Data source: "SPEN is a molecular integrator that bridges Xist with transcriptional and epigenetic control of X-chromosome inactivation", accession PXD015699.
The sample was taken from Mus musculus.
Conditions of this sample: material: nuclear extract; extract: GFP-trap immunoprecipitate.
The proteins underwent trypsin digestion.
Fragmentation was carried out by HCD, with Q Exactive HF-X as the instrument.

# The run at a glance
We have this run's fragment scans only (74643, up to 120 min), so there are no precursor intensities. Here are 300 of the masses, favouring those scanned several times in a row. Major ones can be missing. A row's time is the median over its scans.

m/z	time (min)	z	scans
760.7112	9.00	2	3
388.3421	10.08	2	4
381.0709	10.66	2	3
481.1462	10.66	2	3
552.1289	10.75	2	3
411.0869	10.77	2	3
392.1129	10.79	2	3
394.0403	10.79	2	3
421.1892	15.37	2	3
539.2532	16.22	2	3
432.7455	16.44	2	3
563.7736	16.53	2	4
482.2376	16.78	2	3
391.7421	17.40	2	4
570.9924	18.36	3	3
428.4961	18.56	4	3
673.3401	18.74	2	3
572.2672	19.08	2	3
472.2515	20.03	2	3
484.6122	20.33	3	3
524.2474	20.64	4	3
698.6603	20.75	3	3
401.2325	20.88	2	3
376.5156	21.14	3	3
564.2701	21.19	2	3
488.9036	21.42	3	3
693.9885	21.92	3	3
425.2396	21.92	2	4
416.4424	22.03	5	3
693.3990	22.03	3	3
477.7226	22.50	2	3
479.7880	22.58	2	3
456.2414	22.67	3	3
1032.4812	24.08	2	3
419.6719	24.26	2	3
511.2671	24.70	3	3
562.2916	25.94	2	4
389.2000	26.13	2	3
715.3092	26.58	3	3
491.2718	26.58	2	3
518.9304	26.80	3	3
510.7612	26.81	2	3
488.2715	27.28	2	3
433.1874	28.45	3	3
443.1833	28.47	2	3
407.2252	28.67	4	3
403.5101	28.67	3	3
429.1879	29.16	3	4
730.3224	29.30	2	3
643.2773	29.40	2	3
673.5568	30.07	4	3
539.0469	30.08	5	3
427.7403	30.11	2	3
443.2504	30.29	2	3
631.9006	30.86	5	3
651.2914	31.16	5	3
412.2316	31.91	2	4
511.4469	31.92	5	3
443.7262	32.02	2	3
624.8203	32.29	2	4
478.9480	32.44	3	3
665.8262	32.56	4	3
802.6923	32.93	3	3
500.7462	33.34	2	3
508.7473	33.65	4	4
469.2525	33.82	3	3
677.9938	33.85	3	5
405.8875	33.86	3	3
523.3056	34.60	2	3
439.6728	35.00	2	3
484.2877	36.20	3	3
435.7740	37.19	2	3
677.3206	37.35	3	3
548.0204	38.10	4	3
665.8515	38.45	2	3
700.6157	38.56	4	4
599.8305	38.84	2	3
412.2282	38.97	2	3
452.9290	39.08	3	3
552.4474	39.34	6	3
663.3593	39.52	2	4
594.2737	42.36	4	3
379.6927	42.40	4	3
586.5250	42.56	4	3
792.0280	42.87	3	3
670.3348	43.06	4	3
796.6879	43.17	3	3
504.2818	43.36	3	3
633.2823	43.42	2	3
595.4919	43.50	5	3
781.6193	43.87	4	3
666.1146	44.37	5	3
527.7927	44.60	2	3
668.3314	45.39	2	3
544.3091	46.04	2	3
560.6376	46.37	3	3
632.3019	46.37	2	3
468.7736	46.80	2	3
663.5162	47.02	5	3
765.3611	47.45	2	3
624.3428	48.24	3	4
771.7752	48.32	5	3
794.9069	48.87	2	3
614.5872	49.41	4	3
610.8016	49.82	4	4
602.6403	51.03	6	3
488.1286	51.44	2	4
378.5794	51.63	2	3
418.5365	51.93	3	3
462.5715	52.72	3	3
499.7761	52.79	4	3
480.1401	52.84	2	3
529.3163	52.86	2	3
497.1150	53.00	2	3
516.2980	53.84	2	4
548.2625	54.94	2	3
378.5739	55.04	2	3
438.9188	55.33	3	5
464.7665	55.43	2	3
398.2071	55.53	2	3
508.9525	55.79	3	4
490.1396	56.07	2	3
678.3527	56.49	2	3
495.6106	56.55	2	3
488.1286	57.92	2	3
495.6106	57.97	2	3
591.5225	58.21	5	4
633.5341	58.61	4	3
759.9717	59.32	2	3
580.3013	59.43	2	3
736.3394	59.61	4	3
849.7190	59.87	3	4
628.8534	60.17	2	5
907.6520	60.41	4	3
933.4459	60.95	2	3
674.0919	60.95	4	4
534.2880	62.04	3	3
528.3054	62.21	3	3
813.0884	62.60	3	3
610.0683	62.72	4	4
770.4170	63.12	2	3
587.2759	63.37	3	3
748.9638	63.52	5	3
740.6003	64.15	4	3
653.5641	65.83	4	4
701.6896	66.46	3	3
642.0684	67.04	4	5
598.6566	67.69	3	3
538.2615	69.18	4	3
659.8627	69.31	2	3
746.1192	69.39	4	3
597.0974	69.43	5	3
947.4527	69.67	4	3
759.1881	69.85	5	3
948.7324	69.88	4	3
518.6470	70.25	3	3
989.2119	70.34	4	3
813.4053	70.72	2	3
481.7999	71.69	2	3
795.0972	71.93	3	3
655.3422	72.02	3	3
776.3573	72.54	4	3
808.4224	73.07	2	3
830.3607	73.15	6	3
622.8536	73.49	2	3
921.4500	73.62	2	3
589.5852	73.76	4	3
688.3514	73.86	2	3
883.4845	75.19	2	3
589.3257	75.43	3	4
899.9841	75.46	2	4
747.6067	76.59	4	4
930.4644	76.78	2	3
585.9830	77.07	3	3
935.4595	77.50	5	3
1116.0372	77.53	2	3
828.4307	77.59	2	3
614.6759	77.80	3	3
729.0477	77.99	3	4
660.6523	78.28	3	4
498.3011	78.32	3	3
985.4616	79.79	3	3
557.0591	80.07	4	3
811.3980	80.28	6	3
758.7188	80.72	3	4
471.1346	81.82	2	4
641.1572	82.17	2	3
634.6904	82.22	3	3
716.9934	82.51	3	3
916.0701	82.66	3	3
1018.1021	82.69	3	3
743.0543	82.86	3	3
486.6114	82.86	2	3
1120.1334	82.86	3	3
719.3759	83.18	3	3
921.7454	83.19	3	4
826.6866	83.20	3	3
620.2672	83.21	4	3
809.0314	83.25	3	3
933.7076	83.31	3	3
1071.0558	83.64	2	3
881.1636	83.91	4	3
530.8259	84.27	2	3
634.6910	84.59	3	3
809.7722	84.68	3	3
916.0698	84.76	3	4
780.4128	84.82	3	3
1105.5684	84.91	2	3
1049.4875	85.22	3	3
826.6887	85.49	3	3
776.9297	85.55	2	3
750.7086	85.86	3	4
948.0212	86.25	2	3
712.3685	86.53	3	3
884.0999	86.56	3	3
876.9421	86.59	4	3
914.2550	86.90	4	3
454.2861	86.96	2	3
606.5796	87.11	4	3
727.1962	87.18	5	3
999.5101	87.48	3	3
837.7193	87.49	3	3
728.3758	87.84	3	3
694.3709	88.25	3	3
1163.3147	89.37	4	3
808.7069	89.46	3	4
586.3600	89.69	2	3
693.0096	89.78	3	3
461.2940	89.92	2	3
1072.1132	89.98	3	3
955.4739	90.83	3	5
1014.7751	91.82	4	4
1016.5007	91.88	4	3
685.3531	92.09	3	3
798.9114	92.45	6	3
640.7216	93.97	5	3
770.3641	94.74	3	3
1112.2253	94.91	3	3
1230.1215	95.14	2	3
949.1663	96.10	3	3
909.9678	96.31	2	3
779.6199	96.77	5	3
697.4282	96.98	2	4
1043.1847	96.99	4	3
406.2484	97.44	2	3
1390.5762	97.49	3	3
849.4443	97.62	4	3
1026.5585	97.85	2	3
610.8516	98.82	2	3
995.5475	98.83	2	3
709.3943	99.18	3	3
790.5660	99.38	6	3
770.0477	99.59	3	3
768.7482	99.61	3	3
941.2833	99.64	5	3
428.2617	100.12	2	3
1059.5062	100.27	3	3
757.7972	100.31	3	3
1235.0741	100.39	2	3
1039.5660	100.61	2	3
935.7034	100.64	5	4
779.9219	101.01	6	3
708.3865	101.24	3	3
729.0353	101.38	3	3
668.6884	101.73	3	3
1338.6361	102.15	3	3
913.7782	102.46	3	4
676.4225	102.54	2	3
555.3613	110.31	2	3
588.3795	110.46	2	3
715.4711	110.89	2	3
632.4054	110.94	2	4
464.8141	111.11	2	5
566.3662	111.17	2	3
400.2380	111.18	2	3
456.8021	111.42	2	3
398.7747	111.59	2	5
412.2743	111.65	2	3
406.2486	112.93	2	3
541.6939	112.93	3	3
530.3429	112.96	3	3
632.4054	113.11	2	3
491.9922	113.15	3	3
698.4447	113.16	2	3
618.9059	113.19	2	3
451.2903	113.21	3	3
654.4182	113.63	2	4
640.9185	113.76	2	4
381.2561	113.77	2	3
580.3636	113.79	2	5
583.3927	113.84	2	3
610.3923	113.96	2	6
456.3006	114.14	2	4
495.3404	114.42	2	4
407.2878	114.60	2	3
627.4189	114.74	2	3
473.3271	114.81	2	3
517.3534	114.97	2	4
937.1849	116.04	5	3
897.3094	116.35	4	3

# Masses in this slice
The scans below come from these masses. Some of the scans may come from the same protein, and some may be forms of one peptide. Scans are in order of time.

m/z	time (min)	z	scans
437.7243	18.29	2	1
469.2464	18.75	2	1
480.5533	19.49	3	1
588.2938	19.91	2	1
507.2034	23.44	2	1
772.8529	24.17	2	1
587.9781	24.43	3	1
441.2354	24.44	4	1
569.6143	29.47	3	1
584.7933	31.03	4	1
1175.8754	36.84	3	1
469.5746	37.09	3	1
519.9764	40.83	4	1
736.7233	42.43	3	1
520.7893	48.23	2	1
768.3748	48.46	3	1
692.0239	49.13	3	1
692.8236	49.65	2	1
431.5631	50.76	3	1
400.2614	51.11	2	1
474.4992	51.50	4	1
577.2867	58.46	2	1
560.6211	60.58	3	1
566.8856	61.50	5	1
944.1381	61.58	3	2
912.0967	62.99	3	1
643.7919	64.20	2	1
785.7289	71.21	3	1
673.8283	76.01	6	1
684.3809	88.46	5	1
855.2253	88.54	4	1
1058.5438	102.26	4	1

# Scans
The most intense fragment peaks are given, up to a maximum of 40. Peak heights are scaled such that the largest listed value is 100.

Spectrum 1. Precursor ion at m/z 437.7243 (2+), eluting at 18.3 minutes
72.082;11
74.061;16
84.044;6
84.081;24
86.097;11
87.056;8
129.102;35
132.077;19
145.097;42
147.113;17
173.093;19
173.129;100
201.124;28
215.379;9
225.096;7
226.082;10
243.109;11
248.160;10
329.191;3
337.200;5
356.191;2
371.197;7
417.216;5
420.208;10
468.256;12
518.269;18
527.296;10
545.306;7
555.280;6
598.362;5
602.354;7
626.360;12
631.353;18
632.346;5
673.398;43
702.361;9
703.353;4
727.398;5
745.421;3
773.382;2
Peptide: TAFSPHSK
Assignment confidence: 99%
From: Zinc finger protein 217 (Zfp217, Q3U0X6)
Marked peaks:
| m/z | ion |
|---|---|
| 74.061 | a1 |
| 84.081 | imm K-17 |
| 129.102 | y1-18 |
| 145.097 | a2 |
| 147.113 | y1 |
| 173.093 | b2 |
| 371.197 | y3 |
| 468.256 | y4 |
| 555.280 | y5 |
| 702.361 | y6 |
| 773.382 | y7 |

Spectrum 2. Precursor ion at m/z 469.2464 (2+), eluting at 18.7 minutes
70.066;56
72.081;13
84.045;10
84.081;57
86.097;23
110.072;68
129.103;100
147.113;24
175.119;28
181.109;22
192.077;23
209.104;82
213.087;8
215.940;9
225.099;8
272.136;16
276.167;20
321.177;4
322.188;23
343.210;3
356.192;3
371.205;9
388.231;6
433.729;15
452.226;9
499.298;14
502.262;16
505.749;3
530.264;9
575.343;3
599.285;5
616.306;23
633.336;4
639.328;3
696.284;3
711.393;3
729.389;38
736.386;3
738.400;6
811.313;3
Peptide: AHLNPETR
Assignment confidence: 99%
From: Nucleolar and spindle-associated protein 1 (Nusap1, Q9ERH4)
Marked peaks:
| m/z | ion |
|---|---|
| 70.066 | imm P |
| 84.045 | imm E-18 |
| 86.097 | imm L/I |
| 110.072 | imm H |
| 175.119 | y1 |
| 181.109 | a2 |
| 209.104 | b2 |
| 276.167 | y2 |
| 322.188 | b3 |
| 356.192 | y6-18^2 |
| 433.729 | y7^2 |
| 502.262 | y4 |
| 599.285 | y5-17 |
| 616.306 | y5 |
| 729.389 | y6 |

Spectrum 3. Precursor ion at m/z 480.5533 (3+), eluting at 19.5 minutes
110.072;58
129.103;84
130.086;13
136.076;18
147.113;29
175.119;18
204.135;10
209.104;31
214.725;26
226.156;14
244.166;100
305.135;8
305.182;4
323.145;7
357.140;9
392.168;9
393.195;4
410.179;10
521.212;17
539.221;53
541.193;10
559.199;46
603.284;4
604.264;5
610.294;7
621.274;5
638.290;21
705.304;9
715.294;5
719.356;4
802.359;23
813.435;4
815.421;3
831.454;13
Peptide: HANSEVPSGDSDPK
Assignment confidence: 99%
From: Zinc finger protein 217 (Zfp217, Q3U0X6)
Marked peaks:
| m/z | ion |
|---|---|
| 110.072 | imm H |
| 129.103 | y1-18 |
| 130.086 | y1-17 |
| 147.113 | y1 |
| 209.104 | b2 |
| 226.156 | y2-18 |
| 244.166 | y2 |
| 305.135 | b3-18 |
| 323.145 | b3 |
| 357.140 | internal-PSGD |
| 392.168 | b4-18 |
| 410.179 | b4 |
| 521.212 | b5-18 |
| 539.221 | b5 |
| 559.199 | internal-PSGDSD |
| 610.294 | a6 |
| 638.290 | b6 |
| 705.304 | y7 |
| 802.359 | y8 |

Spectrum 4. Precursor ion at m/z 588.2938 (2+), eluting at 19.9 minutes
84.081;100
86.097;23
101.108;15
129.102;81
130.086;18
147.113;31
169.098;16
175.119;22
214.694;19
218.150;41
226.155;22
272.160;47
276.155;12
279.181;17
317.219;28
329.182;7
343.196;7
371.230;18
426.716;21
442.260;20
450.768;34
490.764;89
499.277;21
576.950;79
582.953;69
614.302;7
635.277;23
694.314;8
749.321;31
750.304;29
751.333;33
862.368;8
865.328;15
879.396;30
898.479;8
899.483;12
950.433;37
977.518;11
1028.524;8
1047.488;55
Peptide: KPAQGGEFGER
Assignment confidence: 99%
From: High mobility group AT-hook 2 (Hmga2, Q6NSP9)
Marked peaks:
| m/z | ion |
|---|---|
| 84.081 | imm K-17 |
| 101.108 | a1 |
| 175.119 | y1 |
| 226.155 | b2 |
| 279.181 | b3-18 |
| 694.314 | y6 |
| 751.333 | y7 |
| 862.368 | y8-17 |
| 879.396 | y8 |
| 950.433 | y9 |
| 1047.488 | y10 |

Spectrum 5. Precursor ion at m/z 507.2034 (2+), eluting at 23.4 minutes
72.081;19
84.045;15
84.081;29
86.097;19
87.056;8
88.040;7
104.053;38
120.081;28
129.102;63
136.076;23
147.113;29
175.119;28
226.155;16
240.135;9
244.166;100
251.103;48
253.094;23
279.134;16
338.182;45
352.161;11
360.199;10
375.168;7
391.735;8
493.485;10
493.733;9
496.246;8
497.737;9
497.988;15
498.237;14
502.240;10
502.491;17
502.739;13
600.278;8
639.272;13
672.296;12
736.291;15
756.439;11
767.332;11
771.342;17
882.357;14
Peptide: MDQDADYR
Assignment confidence: 99%
From: Zinc finger protein 217 (Zfp217, Q3U0X6)
Marked peaks:
| m/z | ion |
|---|---|
| 84.045 | imm Q-17 |
| 88.040 | imm D |
| 104.053 | imm M |
| 136.076 | imm Y |
| 175.119 | y1 |
| 338.182 | y2 |
| 375.168 | y6-18^2 |
| 639.272 | y5 |
| 767.332 | y6 |
| 882.357 | y7 |

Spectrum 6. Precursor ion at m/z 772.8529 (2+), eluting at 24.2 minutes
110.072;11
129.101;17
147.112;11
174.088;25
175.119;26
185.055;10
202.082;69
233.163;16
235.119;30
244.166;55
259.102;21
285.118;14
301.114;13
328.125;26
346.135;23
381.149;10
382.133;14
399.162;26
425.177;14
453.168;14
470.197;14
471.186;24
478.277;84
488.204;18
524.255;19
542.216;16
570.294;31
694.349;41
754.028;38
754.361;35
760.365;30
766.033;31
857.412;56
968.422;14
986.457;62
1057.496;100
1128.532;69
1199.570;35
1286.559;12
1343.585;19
Peptide: NSGSAAAEYSEPHPK
Assignment confidence: 99%
From: Zinc finger protein 217 (Zfp217, Q3U0X6)
Marked peaks:
| m/z | ion |
|---|---|
| 110.072 | imm H |
| 129.101 | y1-18 |
| 147.112 | y1 |
| 174.088 | a2 |
| 185.055 | b2-17 |
| 202.082 | b2 |
| 235.119 | internal-PH |
| 244.166 | y2 |
| 259.102 | b3 |
| 328.125 | b4-18 |
| 346.135 | b4 |
| 399.162 | b5-18 |
| 470.197 | b6-18 |
| 471.186 | b6-17 |
| 478.277 | y4 |
| 542.216 | b7-17 |
| 694.349 | y6 |
| 857.412 | y7 |
| 986.457 | y8 |
| 1057.496 | y9 |
| 1128.532 | y10 |
| 1199.570 | y11 |

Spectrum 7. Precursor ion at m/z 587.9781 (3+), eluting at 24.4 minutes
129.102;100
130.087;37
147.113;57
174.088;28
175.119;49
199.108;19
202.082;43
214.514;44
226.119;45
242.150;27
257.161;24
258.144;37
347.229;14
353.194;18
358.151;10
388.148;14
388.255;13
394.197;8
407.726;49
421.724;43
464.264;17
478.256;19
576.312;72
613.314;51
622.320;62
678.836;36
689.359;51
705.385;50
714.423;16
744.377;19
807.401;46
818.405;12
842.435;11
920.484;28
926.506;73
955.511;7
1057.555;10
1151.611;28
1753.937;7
Peptide: RPVSHQHLSNSMLQK
Assignment confidence: 99%
From: Zinc finger protein 217 (Zfp217, Q3U0X6)
Marked peaks:
| m/z | ion |
|---|---|
| 129.102 | y1-18 |
| 130.087 | y1-17 |
| 147.113 | y1 |
| 242.150 | internal-LQ |
| 257.161 | y2-18 |
| 258.144 | y2-17 |
| 353.194 | b6^2 |
| 388.255 | y3 |
| 421.724 | b7^2 |
| 478.256 | b8^2 |
| 613.314 | b11-18^2 |
| 622.320 | b11^2 |
| 678.836 | b12-18^2 |
| 705.385 | b6 |
| 744.377 | b13^2 |
| 807.401 | y7 |
| 842.435 | b7 |
| 920.484 | y8 |
| 955.511 | b8 |
| 1057.555 | y9 |
Probably co-isolated: NSGEPEPQPDSQRPVK/3 at m/z 588.95, with b2 202.082, b4 388.148, y6 714.423, y8 926.506, y10 1151.611

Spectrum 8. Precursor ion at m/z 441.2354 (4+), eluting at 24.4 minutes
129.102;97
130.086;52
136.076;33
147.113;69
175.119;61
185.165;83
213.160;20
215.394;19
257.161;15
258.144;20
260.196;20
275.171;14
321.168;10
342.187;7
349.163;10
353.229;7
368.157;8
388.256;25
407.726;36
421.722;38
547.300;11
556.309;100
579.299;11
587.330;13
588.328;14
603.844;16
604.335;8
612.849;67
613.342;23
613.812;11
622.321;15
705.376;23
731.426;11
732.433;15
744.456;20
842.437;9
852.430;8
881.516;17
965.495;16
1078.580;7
The same neutral mass as scan 7, in a different charge state and at about the same time. Shared peaks include that scan's b6, b7, b7^2, b11^2, y1 and y3.
Peptide: RPVSHQHLSNSMLQK
Assignment confidence: 99%
From: Zinc finger protein 217 (Zfp217, Q3U0X6)
Marked peaks:
| m/z | ion |
|---|---|
| 129.102 | y1-18 |
| 130.086 | y1-17 |
| 147.113 | y1 |
| 257.161 | y2-18 |
| 258.144 | y2-17 |
| 275.171 | y2 |
| 353.229 | b3 |
| 388.256 | y3 |
| 421.722 | b7^2 |
| 613.812 | b11-17^2 |
| 622.321 | b11^2 |
| 705.376 | b6 |
| 842.437 | b7 |

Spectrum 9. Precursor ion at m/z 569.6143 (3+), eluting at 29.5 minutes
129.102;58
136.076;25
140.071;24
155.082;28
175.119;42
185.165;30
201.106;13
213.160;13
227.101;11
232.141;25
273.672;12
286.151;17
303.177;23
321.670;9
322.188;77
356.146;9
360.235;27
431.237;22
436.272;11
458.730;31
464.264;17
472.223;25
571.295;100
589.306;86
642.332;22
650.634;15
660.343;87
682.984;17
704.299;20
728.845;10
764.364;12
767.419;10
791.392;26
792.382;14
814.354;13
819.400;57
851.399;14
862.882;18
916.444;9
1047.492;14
Peptide: LVNHPEEPMAGTQAGR
Assignment confidence: 99%
From: Regulator of telomere elongation helicase 1 (Rtel1, Q0VGM9)
Marked peaks:
| m/z | ion |
|---|---|
| 175.119 | y1 |
| 185.165 | a2 |
| 213.160 | b2 |
| 227.101 | internal-PE |
| 232.141 | y2 |
| 286.151 | y3-17 |
| 303.177 | y3 |
| 321.670 | y7-18^2 |
| 356.146 | internal-PEE |
| 431.237 | y4 |
| 458.730 | b8^2 |
| 464.264 | b4 |
| 571.295 | y6-18 |
| 589.306 | y6 |
| 642.332 | y7-18 |
| 660.343 | y7 |
| 819.400 | b7 |
| 1047.492 | b9 |

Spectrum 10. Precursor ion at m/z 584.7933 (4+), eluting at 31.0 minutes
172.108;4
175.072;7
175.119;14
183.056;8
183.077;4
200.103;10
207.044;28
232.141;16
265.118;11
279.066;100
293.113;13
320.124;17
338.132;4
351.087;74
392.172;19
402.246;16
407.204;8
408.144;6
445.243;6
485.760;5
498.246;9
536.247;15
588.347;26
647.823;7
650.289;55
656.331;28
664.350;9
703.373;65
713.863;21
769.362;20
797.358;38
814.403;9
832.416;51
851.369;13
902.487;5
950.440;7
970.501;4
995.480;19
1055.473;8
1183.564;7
Peptide: RSYENFIGNTHYRPNDKKP
Assignment confidence: 90%
From: Zinc finger protein 217 (Zfp217, Q3U0X6)
Marked peaks:
| m/z | ion |
|---|---|
| 407.204 | b3 |
| 536.247 | b4 |
| 650.289 | b5 |
| 713.863 | y12^2 |
| 769.362 | a6 |
| 797.358 | b6 |
| 950.440 | b8-17 |

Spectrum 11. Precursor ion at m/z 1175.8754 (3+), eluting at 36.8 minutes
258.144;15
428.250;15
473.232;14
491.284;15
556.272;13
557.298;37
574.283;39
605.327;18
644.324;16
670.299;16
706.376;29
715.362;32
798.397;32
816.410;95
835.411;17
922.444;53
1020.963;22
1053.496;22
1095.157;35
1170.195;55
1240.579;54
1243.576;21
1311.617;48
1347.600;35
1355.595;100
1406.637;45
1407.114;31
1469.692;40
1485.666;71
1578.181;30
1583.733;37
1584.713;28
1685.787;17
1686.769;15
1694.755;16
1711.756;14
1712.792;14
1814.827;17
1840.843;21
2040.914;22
Peptide: LEKGESATPSNEEIAEEQNGTANGFSETNSKEK
Assignment confidence: 99%
From: Polycomb protein Suz12 (Suz12, Q80U70)
Marked peaks:
| m/z | ion |
|---|---|
| 258.144 | y2-18 |
| 428.250 | b4 |
| 491.284 | y4 |
| 557.298 | b5 |
| 605.327 | y5 |
| 644.324 | b6 |
| 670.299 | internal-PSNEEI |
| 706.376 | y6 |
| 715.362 | b7 |
| 798.397 | b8-18 |
| 816.410 | b8 |
| 835.411 | y7 |
| 922.444 | y8 |
| 1020.963 | y19^2 |
| 1170.195 | prec-17^3 |
| 1240.579 | y11 |
| 1243.576 | b12 |
| 1311.617 | y12 |
| 1355.595 | y25^2 |
| 1469.692 | y14 |
| 1578.181 | y30^2 |
| 1583.733 | y15 |
| 1685.787 | b16 |
| 1694.755 | y16-17 |
| 1814.827 | b17 |
| 1840.843 | y17 |
| 2040.914 | y19 |

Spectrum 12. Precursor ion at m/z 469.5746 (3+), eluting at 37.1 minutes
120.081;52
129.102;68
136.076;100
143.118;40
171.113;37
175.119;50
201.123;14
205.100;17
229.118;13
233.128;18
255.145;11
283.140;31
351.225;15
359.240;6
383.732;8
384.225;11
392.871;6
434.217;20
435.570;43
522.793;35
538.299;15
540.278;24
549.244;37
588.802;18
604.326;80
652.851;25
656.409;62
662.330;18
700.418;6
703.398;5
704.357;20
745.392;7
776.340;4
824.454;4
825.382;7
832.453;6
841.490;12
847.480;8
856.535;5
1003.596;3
Peptide: KSPAPTYLDMQR
Assignment confidence: 99%
From: Zinc finger protein 217 (Zfp217, Q3U0X6)
Marked peaks:
| m/z | ion |
|---|---|
| 136.076 | imm Y |
| 175.119 | y1 |
| 384.225 | b4 |
| 434.217 | y3 |
| 549.244 | y4 |
| 662.330 | y5 |
| 745.392 | b7 |
| 825.382 | y6 |

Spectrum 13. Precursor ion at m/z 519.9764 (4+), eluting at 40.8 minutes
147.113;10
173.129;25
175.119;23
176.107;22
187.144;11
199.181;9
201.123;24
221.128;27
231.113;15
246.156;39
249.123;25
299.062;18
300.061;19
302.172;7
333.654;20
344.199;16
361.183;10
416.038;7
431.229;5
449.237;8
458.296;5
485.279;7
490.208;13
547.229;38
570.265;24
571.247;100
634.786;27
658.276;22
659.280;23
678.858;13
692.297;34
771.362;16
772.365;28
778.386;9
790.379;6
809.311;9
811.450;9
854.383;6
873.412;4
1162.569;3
Peptide: MRSDGFDEESQRDYWR
Assignment confidence: 90%
From: NKAP domain containing 1 (Nkapd1, E9PUQ3)
Marked peaks:
| m/z | ion |
|---|---|
| 175.119 | y1 |
| 490.208 | b4 |
| 547.229 | b5 |
| 570.265 | y8^2 |
| 634.786 | y9^2 |
| 692.297 | y10^2 |

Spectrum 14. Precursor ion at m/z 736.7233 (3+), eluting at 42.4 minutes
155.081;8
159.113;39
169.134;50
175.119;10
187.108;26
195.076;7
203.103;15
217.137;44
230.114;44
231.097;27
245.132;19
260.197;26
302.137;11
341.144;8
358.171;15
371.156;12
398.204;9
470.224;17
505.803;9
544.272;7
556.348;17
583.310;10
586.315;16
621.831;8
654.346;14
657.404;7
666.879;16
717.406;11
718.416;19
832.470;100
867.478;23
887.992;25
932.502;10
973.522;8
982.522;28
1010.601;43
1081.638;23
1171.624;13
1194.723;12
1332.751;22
Peptide: LMTEATQTPSSSKKPVFDLK
Assignment confidence: 90%
From: Nucleolar and spindle-associated protein 1 (Nusap1, Q9ERH4)
Marked peaks:
| m/z | ion |
|---|---|
| 217.137 | a2 |
| 245.132 | b2 |
| 260.197 | y2 |
| 302.137 | internal-TEA |
| 666.879 | y12^2 |
| 717.406 | y13^2 |
| 718.416 | y6 |
| 867.478 | y16^2 |
| 973.522 | y18-18^2 |
| 982.522 | y18^2 |
| 1332.751 | y12 |

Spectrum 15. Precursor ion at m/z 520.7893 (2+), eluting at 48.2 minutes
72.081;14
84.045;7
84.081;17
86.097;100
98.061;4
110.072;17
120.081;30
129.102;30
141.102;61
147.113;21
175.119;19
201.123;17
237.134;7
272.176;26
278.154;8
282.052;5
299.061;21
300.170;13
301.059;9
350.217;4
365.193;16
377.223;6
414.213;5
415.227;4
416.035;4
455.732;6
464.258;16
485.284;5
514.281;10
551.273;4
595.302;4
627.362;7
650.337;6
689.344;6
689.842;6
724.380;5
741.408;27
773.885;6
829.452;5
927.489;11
Peptide: LWNLHVMK
Assignment confidence: 99%
From: Polycomb protein Suz12 (Suz12, Q80U70)
Marked peaks:
| m/z | ion |
|---|---|
| 72.081 | imm V |
| 84.081 | imm K-17 |
| 86.097 | imm L/I |
| 110.072 | imm H |
| 129.102 | y1-18 |
| 147.113 | y1 |
| 237.134 | internal-HV |
| 272.176 | a2 |
| 278.154 | y2 |
| 300.170 | b2 |
| 350.217 | internal-LHV |
| 365.193 | internal-NLH |
| 377.223 | y3 |
| 414.213 | b3 |
| 455.732 | y7-17^2 |
| 464.258 | internal-NLHV |
| 514.281 | y4 |
| 551.273 | internal-WNLH |
| 627.362 | y5 |
| 724.380 | y6-17 |
| 741.408 | y6 |
| 927.489 | y7 |

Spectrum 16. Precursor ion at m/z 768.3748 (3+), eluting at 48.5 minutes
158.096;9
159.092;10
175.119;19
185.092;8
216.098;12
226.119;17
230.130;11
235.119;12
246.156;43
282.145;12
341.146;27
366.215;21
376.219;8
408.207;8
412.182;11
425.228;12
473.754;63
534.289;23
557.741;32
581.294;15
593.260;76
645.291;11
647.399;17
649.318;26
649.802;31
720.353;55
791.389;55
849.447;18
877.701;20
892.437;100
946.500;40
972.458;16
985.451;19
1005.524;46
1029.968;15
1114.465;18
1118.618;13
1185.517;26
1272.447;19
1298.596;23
Peptide: SEGRSQEPQDALLTAADSAQTK
Assignment confidence: 90%
From: Zinc finger protein 217 (Zfp217, Q3U0X6)
Marked peaks:
| m/z | ion |
|---|---|
| 216.098 | internal-SQ |
| 226.119 | internal-PQ |
| 341.146 | internal-PQD |
| 376.219 | y3 |
| 412.182 | internal-PQDA |
| 534.289 | y5 |
| 557.741 | b10^2 |
| 593.260 | b11^2 |
| 645.291 | b6 |
| 649.318 | y6 |
| 649.802 | b12^2 |
| 720.353 | y7 |
| 791.389 | y8 |
| 892.437 | y9 |
| 1005.524 | y10 |
| 1185.517 | b11 |
| 1298.596 | b12 |

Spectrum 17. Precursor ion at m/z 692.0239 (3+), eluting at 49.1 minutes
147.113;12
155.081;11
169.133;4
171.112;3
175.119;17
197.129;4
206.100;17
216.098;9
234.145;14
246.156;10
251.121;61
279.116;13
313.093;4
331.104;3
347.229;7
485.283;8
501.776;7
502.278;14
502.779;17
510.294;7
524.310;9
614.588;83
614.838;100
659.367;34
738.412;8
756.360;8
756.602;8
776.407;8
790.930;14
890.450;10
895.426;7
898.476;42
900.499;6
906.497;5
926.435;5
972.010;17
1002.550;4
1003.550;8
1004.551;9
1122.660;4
Peptide: MFSQSELEKQKDIYLSK
Assignment confidence: 99%
From: S100P-binding protein (S100pbp, Q9D5K4)
Marked peaks:
| m/z | ion |
|---|---|
| 147.113 | y1 |
| 234.145 | y2 |
| 251.121 | a2 |
| 279.116 | b2 |
| 347.229 | y3 |
| 510.294 | y4 |
| 790.930 | y13^2 |
| 898.476 | y15^2 |
| 972.010 | y16^2 |
| 1122.660 | y9 |

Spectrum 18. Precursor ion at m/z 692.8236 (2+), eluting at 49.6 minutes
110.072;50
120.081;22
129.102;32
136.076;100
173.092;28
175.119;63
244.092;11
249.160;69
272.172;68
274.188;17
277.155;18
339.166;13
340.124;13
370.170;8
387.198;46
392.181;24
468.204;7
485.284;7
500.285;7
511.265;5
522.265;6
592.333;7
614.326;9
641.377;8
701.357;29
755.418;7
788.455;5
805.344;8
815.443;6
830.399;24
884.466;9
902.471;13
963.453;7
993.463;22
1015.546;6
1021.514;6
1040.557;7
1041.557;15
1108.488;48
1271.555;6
Peptide: LYDYESNIPDR
Assignment confidence: 99%
From: NKAP domain containing 1 (Nkapd1, E9PUQ3)
Marked peaks:
| m/z | ion |
|---|---|
| 136.076 | imm Y |
| 175.119 | y1 |
| 249.160 | a2 |
| 277.155 | b2 |
| 370.170 | y3-17 |
| 387.198 | y3 |
| 392.181 | b3 |
| 500.285 | y4 |
| 614.326 | y5 |
| 701.357 | y6 |
| 830.399 | y7 |
| 993.463 | y8 |
| 1108.488 | y9 |
| 1271.555 | y10 |

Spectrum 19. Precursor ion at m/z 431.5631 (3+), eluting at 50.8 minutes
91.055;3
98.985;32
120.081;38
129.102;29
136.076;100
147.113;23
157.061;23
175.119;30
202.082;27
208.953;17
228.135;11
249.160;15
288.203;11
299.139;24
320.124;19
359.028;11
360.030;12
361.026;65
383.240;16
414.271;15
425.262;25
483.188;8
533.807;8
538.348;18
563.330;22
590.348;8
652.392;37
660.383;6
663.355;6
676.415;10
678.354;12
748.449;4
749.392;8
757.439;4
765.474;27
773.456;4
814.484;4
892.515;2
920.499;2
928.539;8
Peptide: SNYYLNIHLR
Assignment confidence: 99%
From: Zinc finger protein 217 (Zfp217, Q3U0X6)
Marked peaks:
| m/z | ion |
|---|---|
| 136.076 | imm Y |
| 175.119 | y1 |
| 202.082 | b2 |
| 228.135 | internal-LN |
| 288.203 | y2 |
| 383.240 | y6^2 |
| 425.262 | y3 |
| 538.348 | y4 |
| 652.392 | y5 |
| 748.449 | y6-17 |
| 765.474 | y6 |
| 928.539 | y7 |

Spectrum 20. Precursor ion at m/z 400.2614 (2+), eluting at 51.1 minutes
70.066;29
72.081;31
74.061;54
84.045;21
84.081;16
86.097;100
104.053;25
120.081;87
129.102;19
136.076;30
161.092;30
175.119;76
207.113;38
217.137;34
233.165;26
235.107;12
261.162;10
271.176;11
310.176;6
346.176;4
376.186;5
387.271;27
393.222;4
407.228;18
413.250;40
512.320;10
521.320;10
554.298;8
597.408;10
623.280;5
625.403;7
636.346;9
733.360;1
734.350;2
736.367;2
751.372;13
Peptide: no peptide assigned

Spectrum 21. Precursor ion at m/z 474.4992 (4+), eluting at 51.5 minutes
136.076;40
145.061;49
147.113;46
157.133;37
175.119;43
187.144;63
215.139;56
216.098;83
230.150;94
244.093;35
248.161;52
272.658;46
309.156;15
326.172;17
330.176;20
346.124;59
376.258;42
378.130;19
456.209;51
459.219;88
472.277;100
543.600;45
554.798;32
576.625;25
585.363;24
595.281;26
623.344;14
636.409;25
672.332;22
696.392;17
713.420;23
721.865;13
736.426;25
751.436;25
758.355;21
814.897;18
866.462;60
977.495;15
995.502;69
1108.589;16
Peptide: SKNEISGALEDDFLKTK
Assignment confidence: 99%
From: NKAP domain containing 1 (Nkapd1, E9PUQ3)
Marked peaks:
| m/z | ion |
|---|---|
| 147.113 | y1 |
| 216.098 | internal-SGA |
| 230.150 | y2-18 |
| 248.161 | y2 |
| 330.176 | b3 |
| 376.258 | y3 |
| 378.130 | internal-DDF |
| 459.219 | b4 |
| 554.798 | y9^2 |
| 636.409 | y5 |
| 751.436 | y6 |
| 866.462 | y7 |
| 977.495 | y8-18 |
| 995.502 | y8 |
| 1108.589 | y9 |

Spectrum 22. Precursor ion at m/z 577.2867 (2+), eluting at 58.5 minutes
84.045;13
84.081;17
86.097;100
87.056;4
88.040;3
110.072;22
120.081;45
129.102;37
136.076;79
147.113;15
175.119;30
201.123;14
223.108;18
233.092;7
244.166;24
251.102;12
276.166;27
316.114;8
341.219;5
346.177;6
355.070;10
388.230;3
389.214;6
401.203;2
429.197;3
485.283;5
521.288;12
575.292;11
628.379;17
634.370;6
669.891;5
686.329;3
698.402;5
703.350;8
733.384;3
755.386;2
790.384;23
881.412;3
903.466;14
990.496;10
Peptide: YSLSQWVDR
Assignment confidence: 99%
From: S100P-binding protein (S100pbp, Q9D5K4)
Marked peaks:
| m/z | ion |
|---|---|
| 84.045 | imm Q-17 |
| 86.097 | imm L/I |
| 88.040 | imm D |
| 136.076 | imm Y |
| 175.119 | y1 |
| 201.123 | internal-SL |
| 223.108 | a2 |
| 233.092 | b2-18 |
| 251.102 | b2 |
| 346.177 | b3-18 |
| 389.214 | y3 |
| 575.292 | y4 |
| 686.329 | y5-17 |
| 703.350 | y5 |
| 790.384 | y6 |
| 903.466 | y7 |
| 990.496 | y8 |

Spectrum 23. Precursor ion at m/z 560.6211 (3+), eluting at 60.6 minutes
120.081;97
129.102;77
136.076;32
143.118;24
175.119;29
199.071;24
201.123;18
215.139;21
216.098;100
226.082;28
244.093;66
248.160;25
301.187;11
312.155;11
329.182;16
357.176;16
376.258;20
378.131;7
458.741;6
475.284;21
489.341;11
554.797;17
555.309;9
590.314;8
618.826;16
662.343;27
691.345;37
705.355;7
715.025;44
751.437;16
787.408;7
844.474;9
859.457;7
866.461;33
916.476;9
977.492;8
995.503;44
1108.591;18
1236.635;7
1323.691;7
Relative to scan 21, the neutral mass is about 215.13 Da lighter. The peaks in common include scan 21's y2, y3, y6, y7, y8, y9 and y9^2. Shifted by that mass: scan 21's b4 to 244.093 (b2 here).
Peptide: NEISGALEDDFLKTK
Assignment confidence: 99%
From: NKAP domain containing 1 (Nkapd1, E9PUQ3)
Marked peaks:
| m/z | ion |
|---|---|
| 120.081 | imm F |
| 129.102 | y1-18 |
| 201.123 | internal-IS |
| 216.098 | a2 |
| 226.082 | b2-18 |
| 244.093 | b2 |
| 248.160 | y2 |
| 329.182 | a3 |
| 357.176 | b3 |
| 376.258 | y3 |
| 378.131 | internal-DDF |
| 489.341 | y4 |
| 554.797 | y9^2 |
| 590.314 | y10^2 |
| 618.826 | y11^2 |
| 662.343 | y12^2 |
| 751.437 | y6 |
| 866.461 | y7 |
| 977.492 | y8-18 |
| 995.503 | y8 |
| 1108.591 | y9 |
| 1236.635 | y11 |
| 1323.691 | y12 |

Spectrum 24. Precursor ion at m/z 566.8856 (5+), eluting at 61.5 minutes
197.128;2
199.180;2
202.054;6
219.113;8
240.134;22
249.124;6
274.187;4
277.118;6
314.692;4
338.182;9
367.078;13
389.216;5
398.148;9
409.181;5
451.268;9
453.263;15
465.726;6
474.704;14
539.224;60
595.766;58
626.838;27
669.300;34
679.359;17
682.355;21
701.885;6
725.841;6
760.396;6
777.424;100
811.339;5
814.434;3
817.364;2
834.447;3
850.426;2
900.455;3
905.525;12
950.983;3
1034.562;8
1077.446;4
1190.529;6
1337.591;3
Peptide: MEHVQADHELFLQAFEKPTQIYR
Assignment confidence: 99%
From: Polycomb protein Suz12 (Suz12, Q80U70)
Marked peaks:
| m/z | ion |
|---|---|
| 219.113 | internal-AF |
| 249.124 | internal-FE-28 |
| 277.118 | internal-FE |
| 338.182 | y2 |
| 389.216 | y6^2 |
| 398.148 | b3 |
| 451.268 | y3 |
| 453.263 | y7^2 |
| 474.704 | b8^2 |
| 539.224 | b9^2 |
| 595.766 | b10^2 |
| 626.838 | y10^2 |
| 669.300 | b11^2 |
| 682.355 | y11-17^2 |
| 725.841 | b12^2 |
| 760.396 | y6-17 |
| 777.424 | y6 |
| 811.339 | b7 |
| 900.455 | y22^3 |
| 905.525 | y7 |
| 1034.562 | y8 |
| 1077.446 | b9 |
| 1190.529 | b10 |
| 1337.591 | b11 |

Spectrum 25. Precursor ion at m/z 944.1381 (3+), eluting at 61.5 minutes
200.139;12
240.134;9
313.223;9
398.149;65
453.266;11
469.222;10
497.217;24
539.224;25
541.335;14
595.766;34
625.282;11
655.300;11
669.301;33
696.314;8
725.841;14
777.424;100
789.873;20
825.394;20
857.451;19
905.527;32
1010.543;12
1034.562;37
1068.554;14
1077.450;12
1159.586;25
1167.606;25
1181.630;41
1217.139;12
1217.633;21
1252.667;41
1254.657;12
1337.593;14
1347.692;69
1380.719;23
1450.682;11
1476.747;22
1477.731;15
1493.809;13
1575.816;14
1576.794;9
The same neutral mass as scan 24, at another charge and at about the same time. The peaks in common include scan 24's b10^2, b11, b11^2, b12^2, y6, y7, y7^2 and y8.
Peptide: MEHVQADHELFLQAFEKPTQIYR
Assignment confidence: 99%
From: Polycomb protein Suz12 (Suz12, Q80U70)
Marked peaks:
| m/z | ion |
|---|---|
| 398.149 | b3 |
| 453.266 | y7^2 |
| 469.222 | a4 |
| 497.217 | b4 |
| 539.224 | b9^2 |
| 595.766 | b10^2 |
| 625.282 | b5 |
| 669.301 | b11^2 |
| 696.314 | b6 |
| 725.841 | b12^2 |
| 777.424 | y6 |
| 789.873 | b13^2 |
| 825.394 | b14^2 |
| 905.527 | y7 |
| 1010.543 | y16^2 |
| 1034.562 | y8 |
| 1077.450 | b9 |
| 1167.606 | y19^2 |
| 1181.630 | y9 |
| 1217.139 | y20^2 |
| 1217.633 | y20^2 isotope |
| 1252.667 | y10 |
| 1337.593 | b11 |
| 1380.719 | y11 |
| 1450.682 | b12 |
| 1493.809 | y12 |

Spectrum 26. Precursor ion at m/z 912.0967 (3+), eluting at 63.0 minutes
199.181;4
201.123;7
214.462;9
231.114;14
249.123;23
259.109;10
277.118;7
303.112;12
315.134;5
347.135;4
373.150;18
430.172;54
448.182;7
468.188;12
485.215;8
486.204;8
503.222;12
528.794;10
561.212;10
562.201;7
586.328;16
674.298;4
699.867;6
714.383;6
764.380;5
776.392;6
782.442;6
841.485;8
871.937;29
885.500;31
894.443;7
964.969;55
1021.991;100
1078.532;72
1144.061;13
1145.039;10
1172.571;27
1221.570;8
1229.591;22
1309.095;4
Peptide: EFNGMINGETNENIDVSEELPARR
Assignment confidence: 90%
From: Polycomb protein Suz12 (Suz12, Q80U70)
Marked peaks:
| m/z | ion |
|---|---|
| 249.123 | a2 |
| 259.109 | b2-18 |
| 277.118 | b2 |
| 303.112 | internal-NGM |
| 373.150 | b3-18 |
| 430.172 | b4-18 |
| 448.182 | b4 |
| 528.794 | y9^2 |
| 561.212 | b5-18 |
| 562.201 | b5-17 |
| 674.298 | b6-18 |
| 699.867 | y12^2 |
| 871.937 | y15^2 |
| 964.969 | y17^2 |
| 1021.991 | y18^2 |
| 1078.532 | y19^2 |
| 1144.061 | y20^2 |
| 1172.571 | y21^2 |
| 1229.591 | y22^2 |

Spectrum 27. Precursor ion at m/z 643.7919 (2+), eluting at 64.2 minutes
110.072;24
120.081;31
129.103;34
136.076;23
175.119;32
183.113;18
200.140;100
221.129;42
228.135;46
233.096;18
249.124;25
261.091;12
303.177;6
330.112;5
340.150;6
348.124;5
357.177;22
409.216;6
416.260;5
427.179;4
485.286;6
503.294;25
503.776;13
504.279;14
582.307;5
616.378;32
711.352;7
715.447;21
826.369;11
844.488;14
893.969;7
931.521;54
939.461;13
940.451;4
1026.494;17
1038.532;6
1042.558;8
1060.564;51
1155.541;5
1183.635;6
Peptide: MESIDEYIMR
Assignment confidence: 99%
From: Nucleolar and spindle-associated protein 1 (Nusap1, Q9ERH4)
Marked peaks:
| m/z | ion |
|---|---|
| 136.076 | imm Y |
| 175.119 | y1 |
| 233.096 | a2 |
| 261.091 | b2 |
| 330.112 | b3-18 |
| 348.124 | b3 |
| 582.307 | y4 |
| 711.352 | y5 |
| 826.369 | y6 |
| 939.461 | y7 |
| 1026.494 | y8 |
| 1155.541 | y9 |
Probably co-isolated: NLESEVLSLQR/2 at m/z 644.35, with b2 228.135, y2 303.177, b3 357.177, y3 416.260, y4 503.294, y5 616.378, y6 715.447, y7 844.488, y8 931.521, y9 1060.564

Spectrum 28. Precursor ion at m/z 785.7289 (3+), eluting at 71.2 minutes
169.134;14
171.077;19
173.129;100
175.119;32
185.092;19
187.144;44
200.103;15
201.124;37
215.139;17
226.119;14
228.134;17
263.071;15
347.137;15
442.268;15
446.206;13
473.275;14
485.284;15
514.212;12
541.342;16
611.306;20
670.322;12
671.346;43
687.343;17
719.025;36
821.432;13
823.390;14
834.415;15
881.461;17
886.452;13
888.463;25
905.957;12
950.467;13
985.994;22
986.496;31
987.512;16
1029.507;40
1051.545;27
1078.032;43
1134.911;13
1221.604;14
Peptide: TVPSAEELDSFKYSDLQNLAK
Assignment confidence: 90%
From: Nucleolar and spindle-associated protein 1 (Nusap1, Q9ERH4)
Marked peaks:
| m/z | ion |
|---|---|
| 173.129 | a2 |
| 201.124 | b2 |
| 514.212 | internal-PSAEE |
| 719.025 | y19^3 |
| 821.432 | y14^2 |
| 950.467 | y16^2 |
| 985.994 | y17^2 |
| 986.496 | y17^2 isotope |
| 1029.507 | y18^2 |
| 1051.545 | y9 |
| 1078.032 | y19^2 |

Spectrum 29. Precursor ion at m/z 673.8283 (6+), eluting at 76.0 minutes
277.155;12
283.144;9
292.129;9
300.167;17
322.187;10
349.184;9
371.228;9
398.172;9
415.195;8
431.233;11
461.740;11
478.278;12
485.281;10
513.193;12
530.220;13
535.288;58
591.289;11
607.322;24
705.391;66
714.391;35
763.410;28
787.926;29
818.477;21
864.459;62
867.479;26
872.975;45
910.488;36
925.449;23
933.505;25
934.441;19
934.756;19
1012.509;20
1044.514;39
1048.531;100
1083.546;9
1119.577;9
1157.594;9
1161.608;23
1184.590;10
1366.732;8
Peptide: unknown

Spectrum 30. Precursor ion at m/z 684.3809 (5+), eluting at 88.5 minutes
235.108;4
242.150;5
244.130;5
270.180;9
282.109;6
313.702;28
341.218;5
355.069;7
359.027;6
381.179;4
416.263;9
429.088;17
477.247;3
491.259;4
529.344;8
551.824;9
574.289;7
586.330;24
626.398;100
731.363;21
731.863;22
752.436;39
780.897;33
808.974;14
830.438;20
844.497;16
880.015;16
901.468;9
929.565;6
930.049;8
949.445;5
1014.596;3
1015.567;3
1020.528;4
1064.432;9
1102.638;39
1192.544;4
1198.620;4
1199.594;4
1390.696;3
Peptide: AYKQDDDLDKVVAVVAALTTAKPEHLPLLQR
Assignment confidence: 99%
From: Regulator of telomere elongation helicase 1 (Rtel1, Q0VGM9)
Marked peaks:
| m/z | ion |
|---|---|
| 235.108 | b2 |
| 242.150 | internal-LQ |
| 244.130 | internal-DK |
| 270.180 | internal-VVA |
| 313.702 | y5^2 |
| 341.218 | internal-AVVA |
| 416.263 | y3 |
| 477.247 | internal-PEHL |
| 491.259 | b4 |
| 529.344 | y4 |
| 551.824 | y9^2 |
| 626.398 | y5 |
| 731.363 | b13^2 |
| 731.863 | b13^2 isotope |
| 752.436 | y13^2 |
| 780.897 | b14^2 |
| 808.974 | y14^2 |
| 830.438 | b15^2 |
| 844.497 | y15^2 |
| 880.015 | y16^2 |
| 901.468 | b17^2 |
| 929.565 | y17^2 |
| 1014.596 | y19^2 |
| 1064.432 | b9 |
| 1102.638 | y9 |
| 1192.544 | b10 |
| 1198.620 | b23-17^2 |
| 1390.696 | b12 |

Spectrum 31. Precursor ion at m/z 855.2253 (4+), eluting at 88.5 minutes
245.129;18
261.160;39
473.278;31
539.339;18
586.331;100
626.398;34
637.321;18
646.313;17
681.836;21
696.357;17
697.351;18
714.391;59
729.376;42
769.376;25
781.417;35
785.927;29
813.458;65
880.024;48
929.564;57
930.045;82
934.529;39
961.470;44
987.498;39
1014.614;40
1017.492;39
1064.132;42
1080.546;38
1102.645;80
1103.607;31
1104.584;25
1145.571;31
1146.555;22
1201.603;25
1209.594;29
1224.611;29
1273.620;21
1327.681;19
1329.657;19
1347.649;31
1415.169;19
Same neutral mass as scan 30, in a different charge state and at about the same time. The peaks in common include that scan's y5, y9, y16^2, y17^2 and y19^2.
Peptide: AYKQDDDLDKVVAVVAALTTAKPEHLPLLQR
Assignment confidence: 60%
From: Regulator of telomere elongation helicase 1 (Rtel1, Q0VGM9), if the peptide is right
Marked peaks:
| m/z | ion |
|---|---|
| 626.398 | y5 |
| 637.321 | b11-18^2 |
| 646.313 | b11^2 |
| 880.024 | y16^2 |
| 929.564 | y17^2 |
| 1014.614 | y19^2 |
| 1064.132 | y20^2 |
| 1102.645 | y9 |
| 1273.620 | b11-18 |

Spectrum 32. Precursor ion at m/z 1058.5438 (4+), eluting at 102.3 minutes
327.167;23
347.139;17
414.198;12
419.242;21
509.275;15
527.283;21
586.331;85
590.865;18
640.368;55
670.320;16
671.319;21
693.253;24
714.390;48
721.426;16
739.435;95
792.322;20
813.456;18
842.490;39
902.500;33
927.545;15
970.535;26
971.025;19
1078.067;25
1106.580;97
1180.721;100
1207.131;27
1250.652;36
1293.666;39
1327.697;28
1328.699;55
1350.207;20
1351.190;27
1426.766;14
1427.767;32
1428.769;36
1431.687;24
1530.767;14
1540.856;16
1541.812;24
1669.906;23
Peptide: PTQSLLVYMDGPEVLSSSLGSQMEVDDAVPIKGPVAVPFR picked at isotope +2
Assignment confidence: 90%
From: Zinc finger protein 217 (Zfp217, Q3U0X6)
Marked peaks:
| m/z | ion |
|---|---|
| 327.167 | b3 |
| 347.139 | internal-SQM |
| 414.198 | b4 |
| 419.242 | y3 |
| 509.275 | b5-18 |
| 527.283 | b5 |
| 590.865 | y11^2 |
| 640.368 | b6 |
| 721.426 | b7-18 |
| 739.435 | b7 |
| 842.490 | y8 |
| 902.500 | b8 |
| 1078.067 | y20^2 |
| 1106.580 | y21^2 |
| 1180.721 | y11 |
| 1293.666 | y25^2 |
| 1350.207 | y26^2 |
| 1431.687 | b13 |
| 1530.767 | b14 |

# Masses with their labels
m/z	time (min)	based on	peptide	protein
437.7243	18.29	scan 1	TAFSPHSK	Zfp217
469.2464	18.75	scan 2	AHLNPETR	Nusap1
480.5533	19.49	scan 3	HANSEVPSGDSDPK	Zfp217
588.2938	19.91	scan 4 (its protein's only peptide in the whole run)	KPAQGGEFGER	Hmga2 (rests on one peptide)
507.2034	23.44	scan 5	MDQDADYR	Zfp217
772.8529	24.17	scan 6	NSGSAAAEYSEPHPK	Zfp217
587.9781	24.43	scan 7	RPVSHQHLSNSMLQK	Zfp217
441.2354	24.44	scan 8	RPVSHQHLSNSMLQK	Zfp217
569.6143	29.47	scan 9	LVNHPEEPMAGTQAGR	Rtel1
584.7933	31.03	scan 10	RSYENFIGNTHYRPNDKKP	Zfp217
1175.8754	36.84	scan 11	LEKGESATPSNEEIAEEQNGTANGFSETNSKEK	Suz12
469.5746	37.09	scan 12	KSPAPTYLDMQR	Zfp217
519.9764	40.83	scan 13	MRSDGFDEESQRDYWR	Nkapd1
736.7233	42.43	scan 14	LMTEATQTPSSSKKPVFDLK	Nusap1
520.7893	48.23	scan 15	LWNLHVMK	Suz12
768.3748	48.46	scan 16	SEGRSQEPQDALLTAADSAQTK	Zfp217
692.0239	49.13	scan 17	MFSQSELEKQKDIYLSK	S100pbp
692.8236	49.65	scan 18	LYDYESNIPDR	Nkapd1
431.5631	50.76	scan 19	SNYYLNIHLR	Zfp217
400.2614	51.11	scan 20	unlabelled	-
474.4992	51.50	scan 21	SKNEISGALEDDFLKTK	Nkapd1
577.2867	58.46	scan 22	YSLSQWVDR	S100pbp
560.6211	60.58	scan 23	NEISGALEDDFLKTK	Nkapd1
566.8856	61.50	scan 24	MEHVQADHELFLQAFEKPTQIYR	Suz12
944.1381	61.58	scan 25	MEHVQADHELFLQAFEKPTQIYR	Suz12
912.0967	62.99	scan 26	EFNGMINGETNENIDVSEELPARR	Suz12
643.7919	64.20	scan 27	MESIDEYIMR	Nusap1
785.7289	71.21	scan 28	TVPSAEELDSFKYSDLQNLAK	Nusap1
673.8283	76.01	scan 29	unlabelled	-
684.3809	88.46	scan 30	AYKQDDDLDKVVAVVAALTTAKPEHLPLLQR	Rtel1
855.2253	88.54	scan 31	AYKQDDDLDKVVAVVAALTTAKPEHLPLLQR (uncertain)	Rtel1, if the peptide is right
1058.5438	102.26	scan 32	PTQSLLVYMDGPEVLSSSLGSQMEVDDAVPIKGPVAVPFR picked at isotope +2	Zfp217

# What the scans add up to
- Scans 1, 3, 5, 6, 7, 8, 10, 12, 16, 19 and 32: 10 peptides of Zinc finger protein 217 (Zfp217, Q3U0X6). These scans cover residues 2-41, 361-374, 489-498, 543-564, 620-631, 662-669, 772-779, 897-911 and 1008-1041 of its 1041 residues.
- Scans 2, 14, 27 and 28: 4 peptides of Nucleolar and spindle-associated protein 1 (Nusap1, Q9ERH4). These scans cover residues 2-22, 41-48, 205-214 and 327-346 of its 427 residues.
- Scans 9 and 30: 2 peptides of Regulator of telomere elongation helicase 1 (Rtel1, Q0VGM9). These scans cover residues 880-895 and 1065-1095 of its 1203 residues. Scan 31 may belong here too.
- Scans 11, 15, 24, 25 and 26: 4 peptides of Polycomb protein Suz12 (Suz12, Q80U70). These scans cover residues 78-100, 263-286, 618-625 and 690-722 of its 741 residues.
- Scans 13, 18, 21 and 23: 4 peptides of NKAP domain containing 1 (Nkapd1, E9PUQ3). These scans cover residues 59-91 and 97-107 of its 292 residues.
- Scans 17 and 22: 2 peptides of S100P-binding protein (S100pbp, Q9D5K4). These scans cover residues 292-308 and 363-371 of its 396 residues.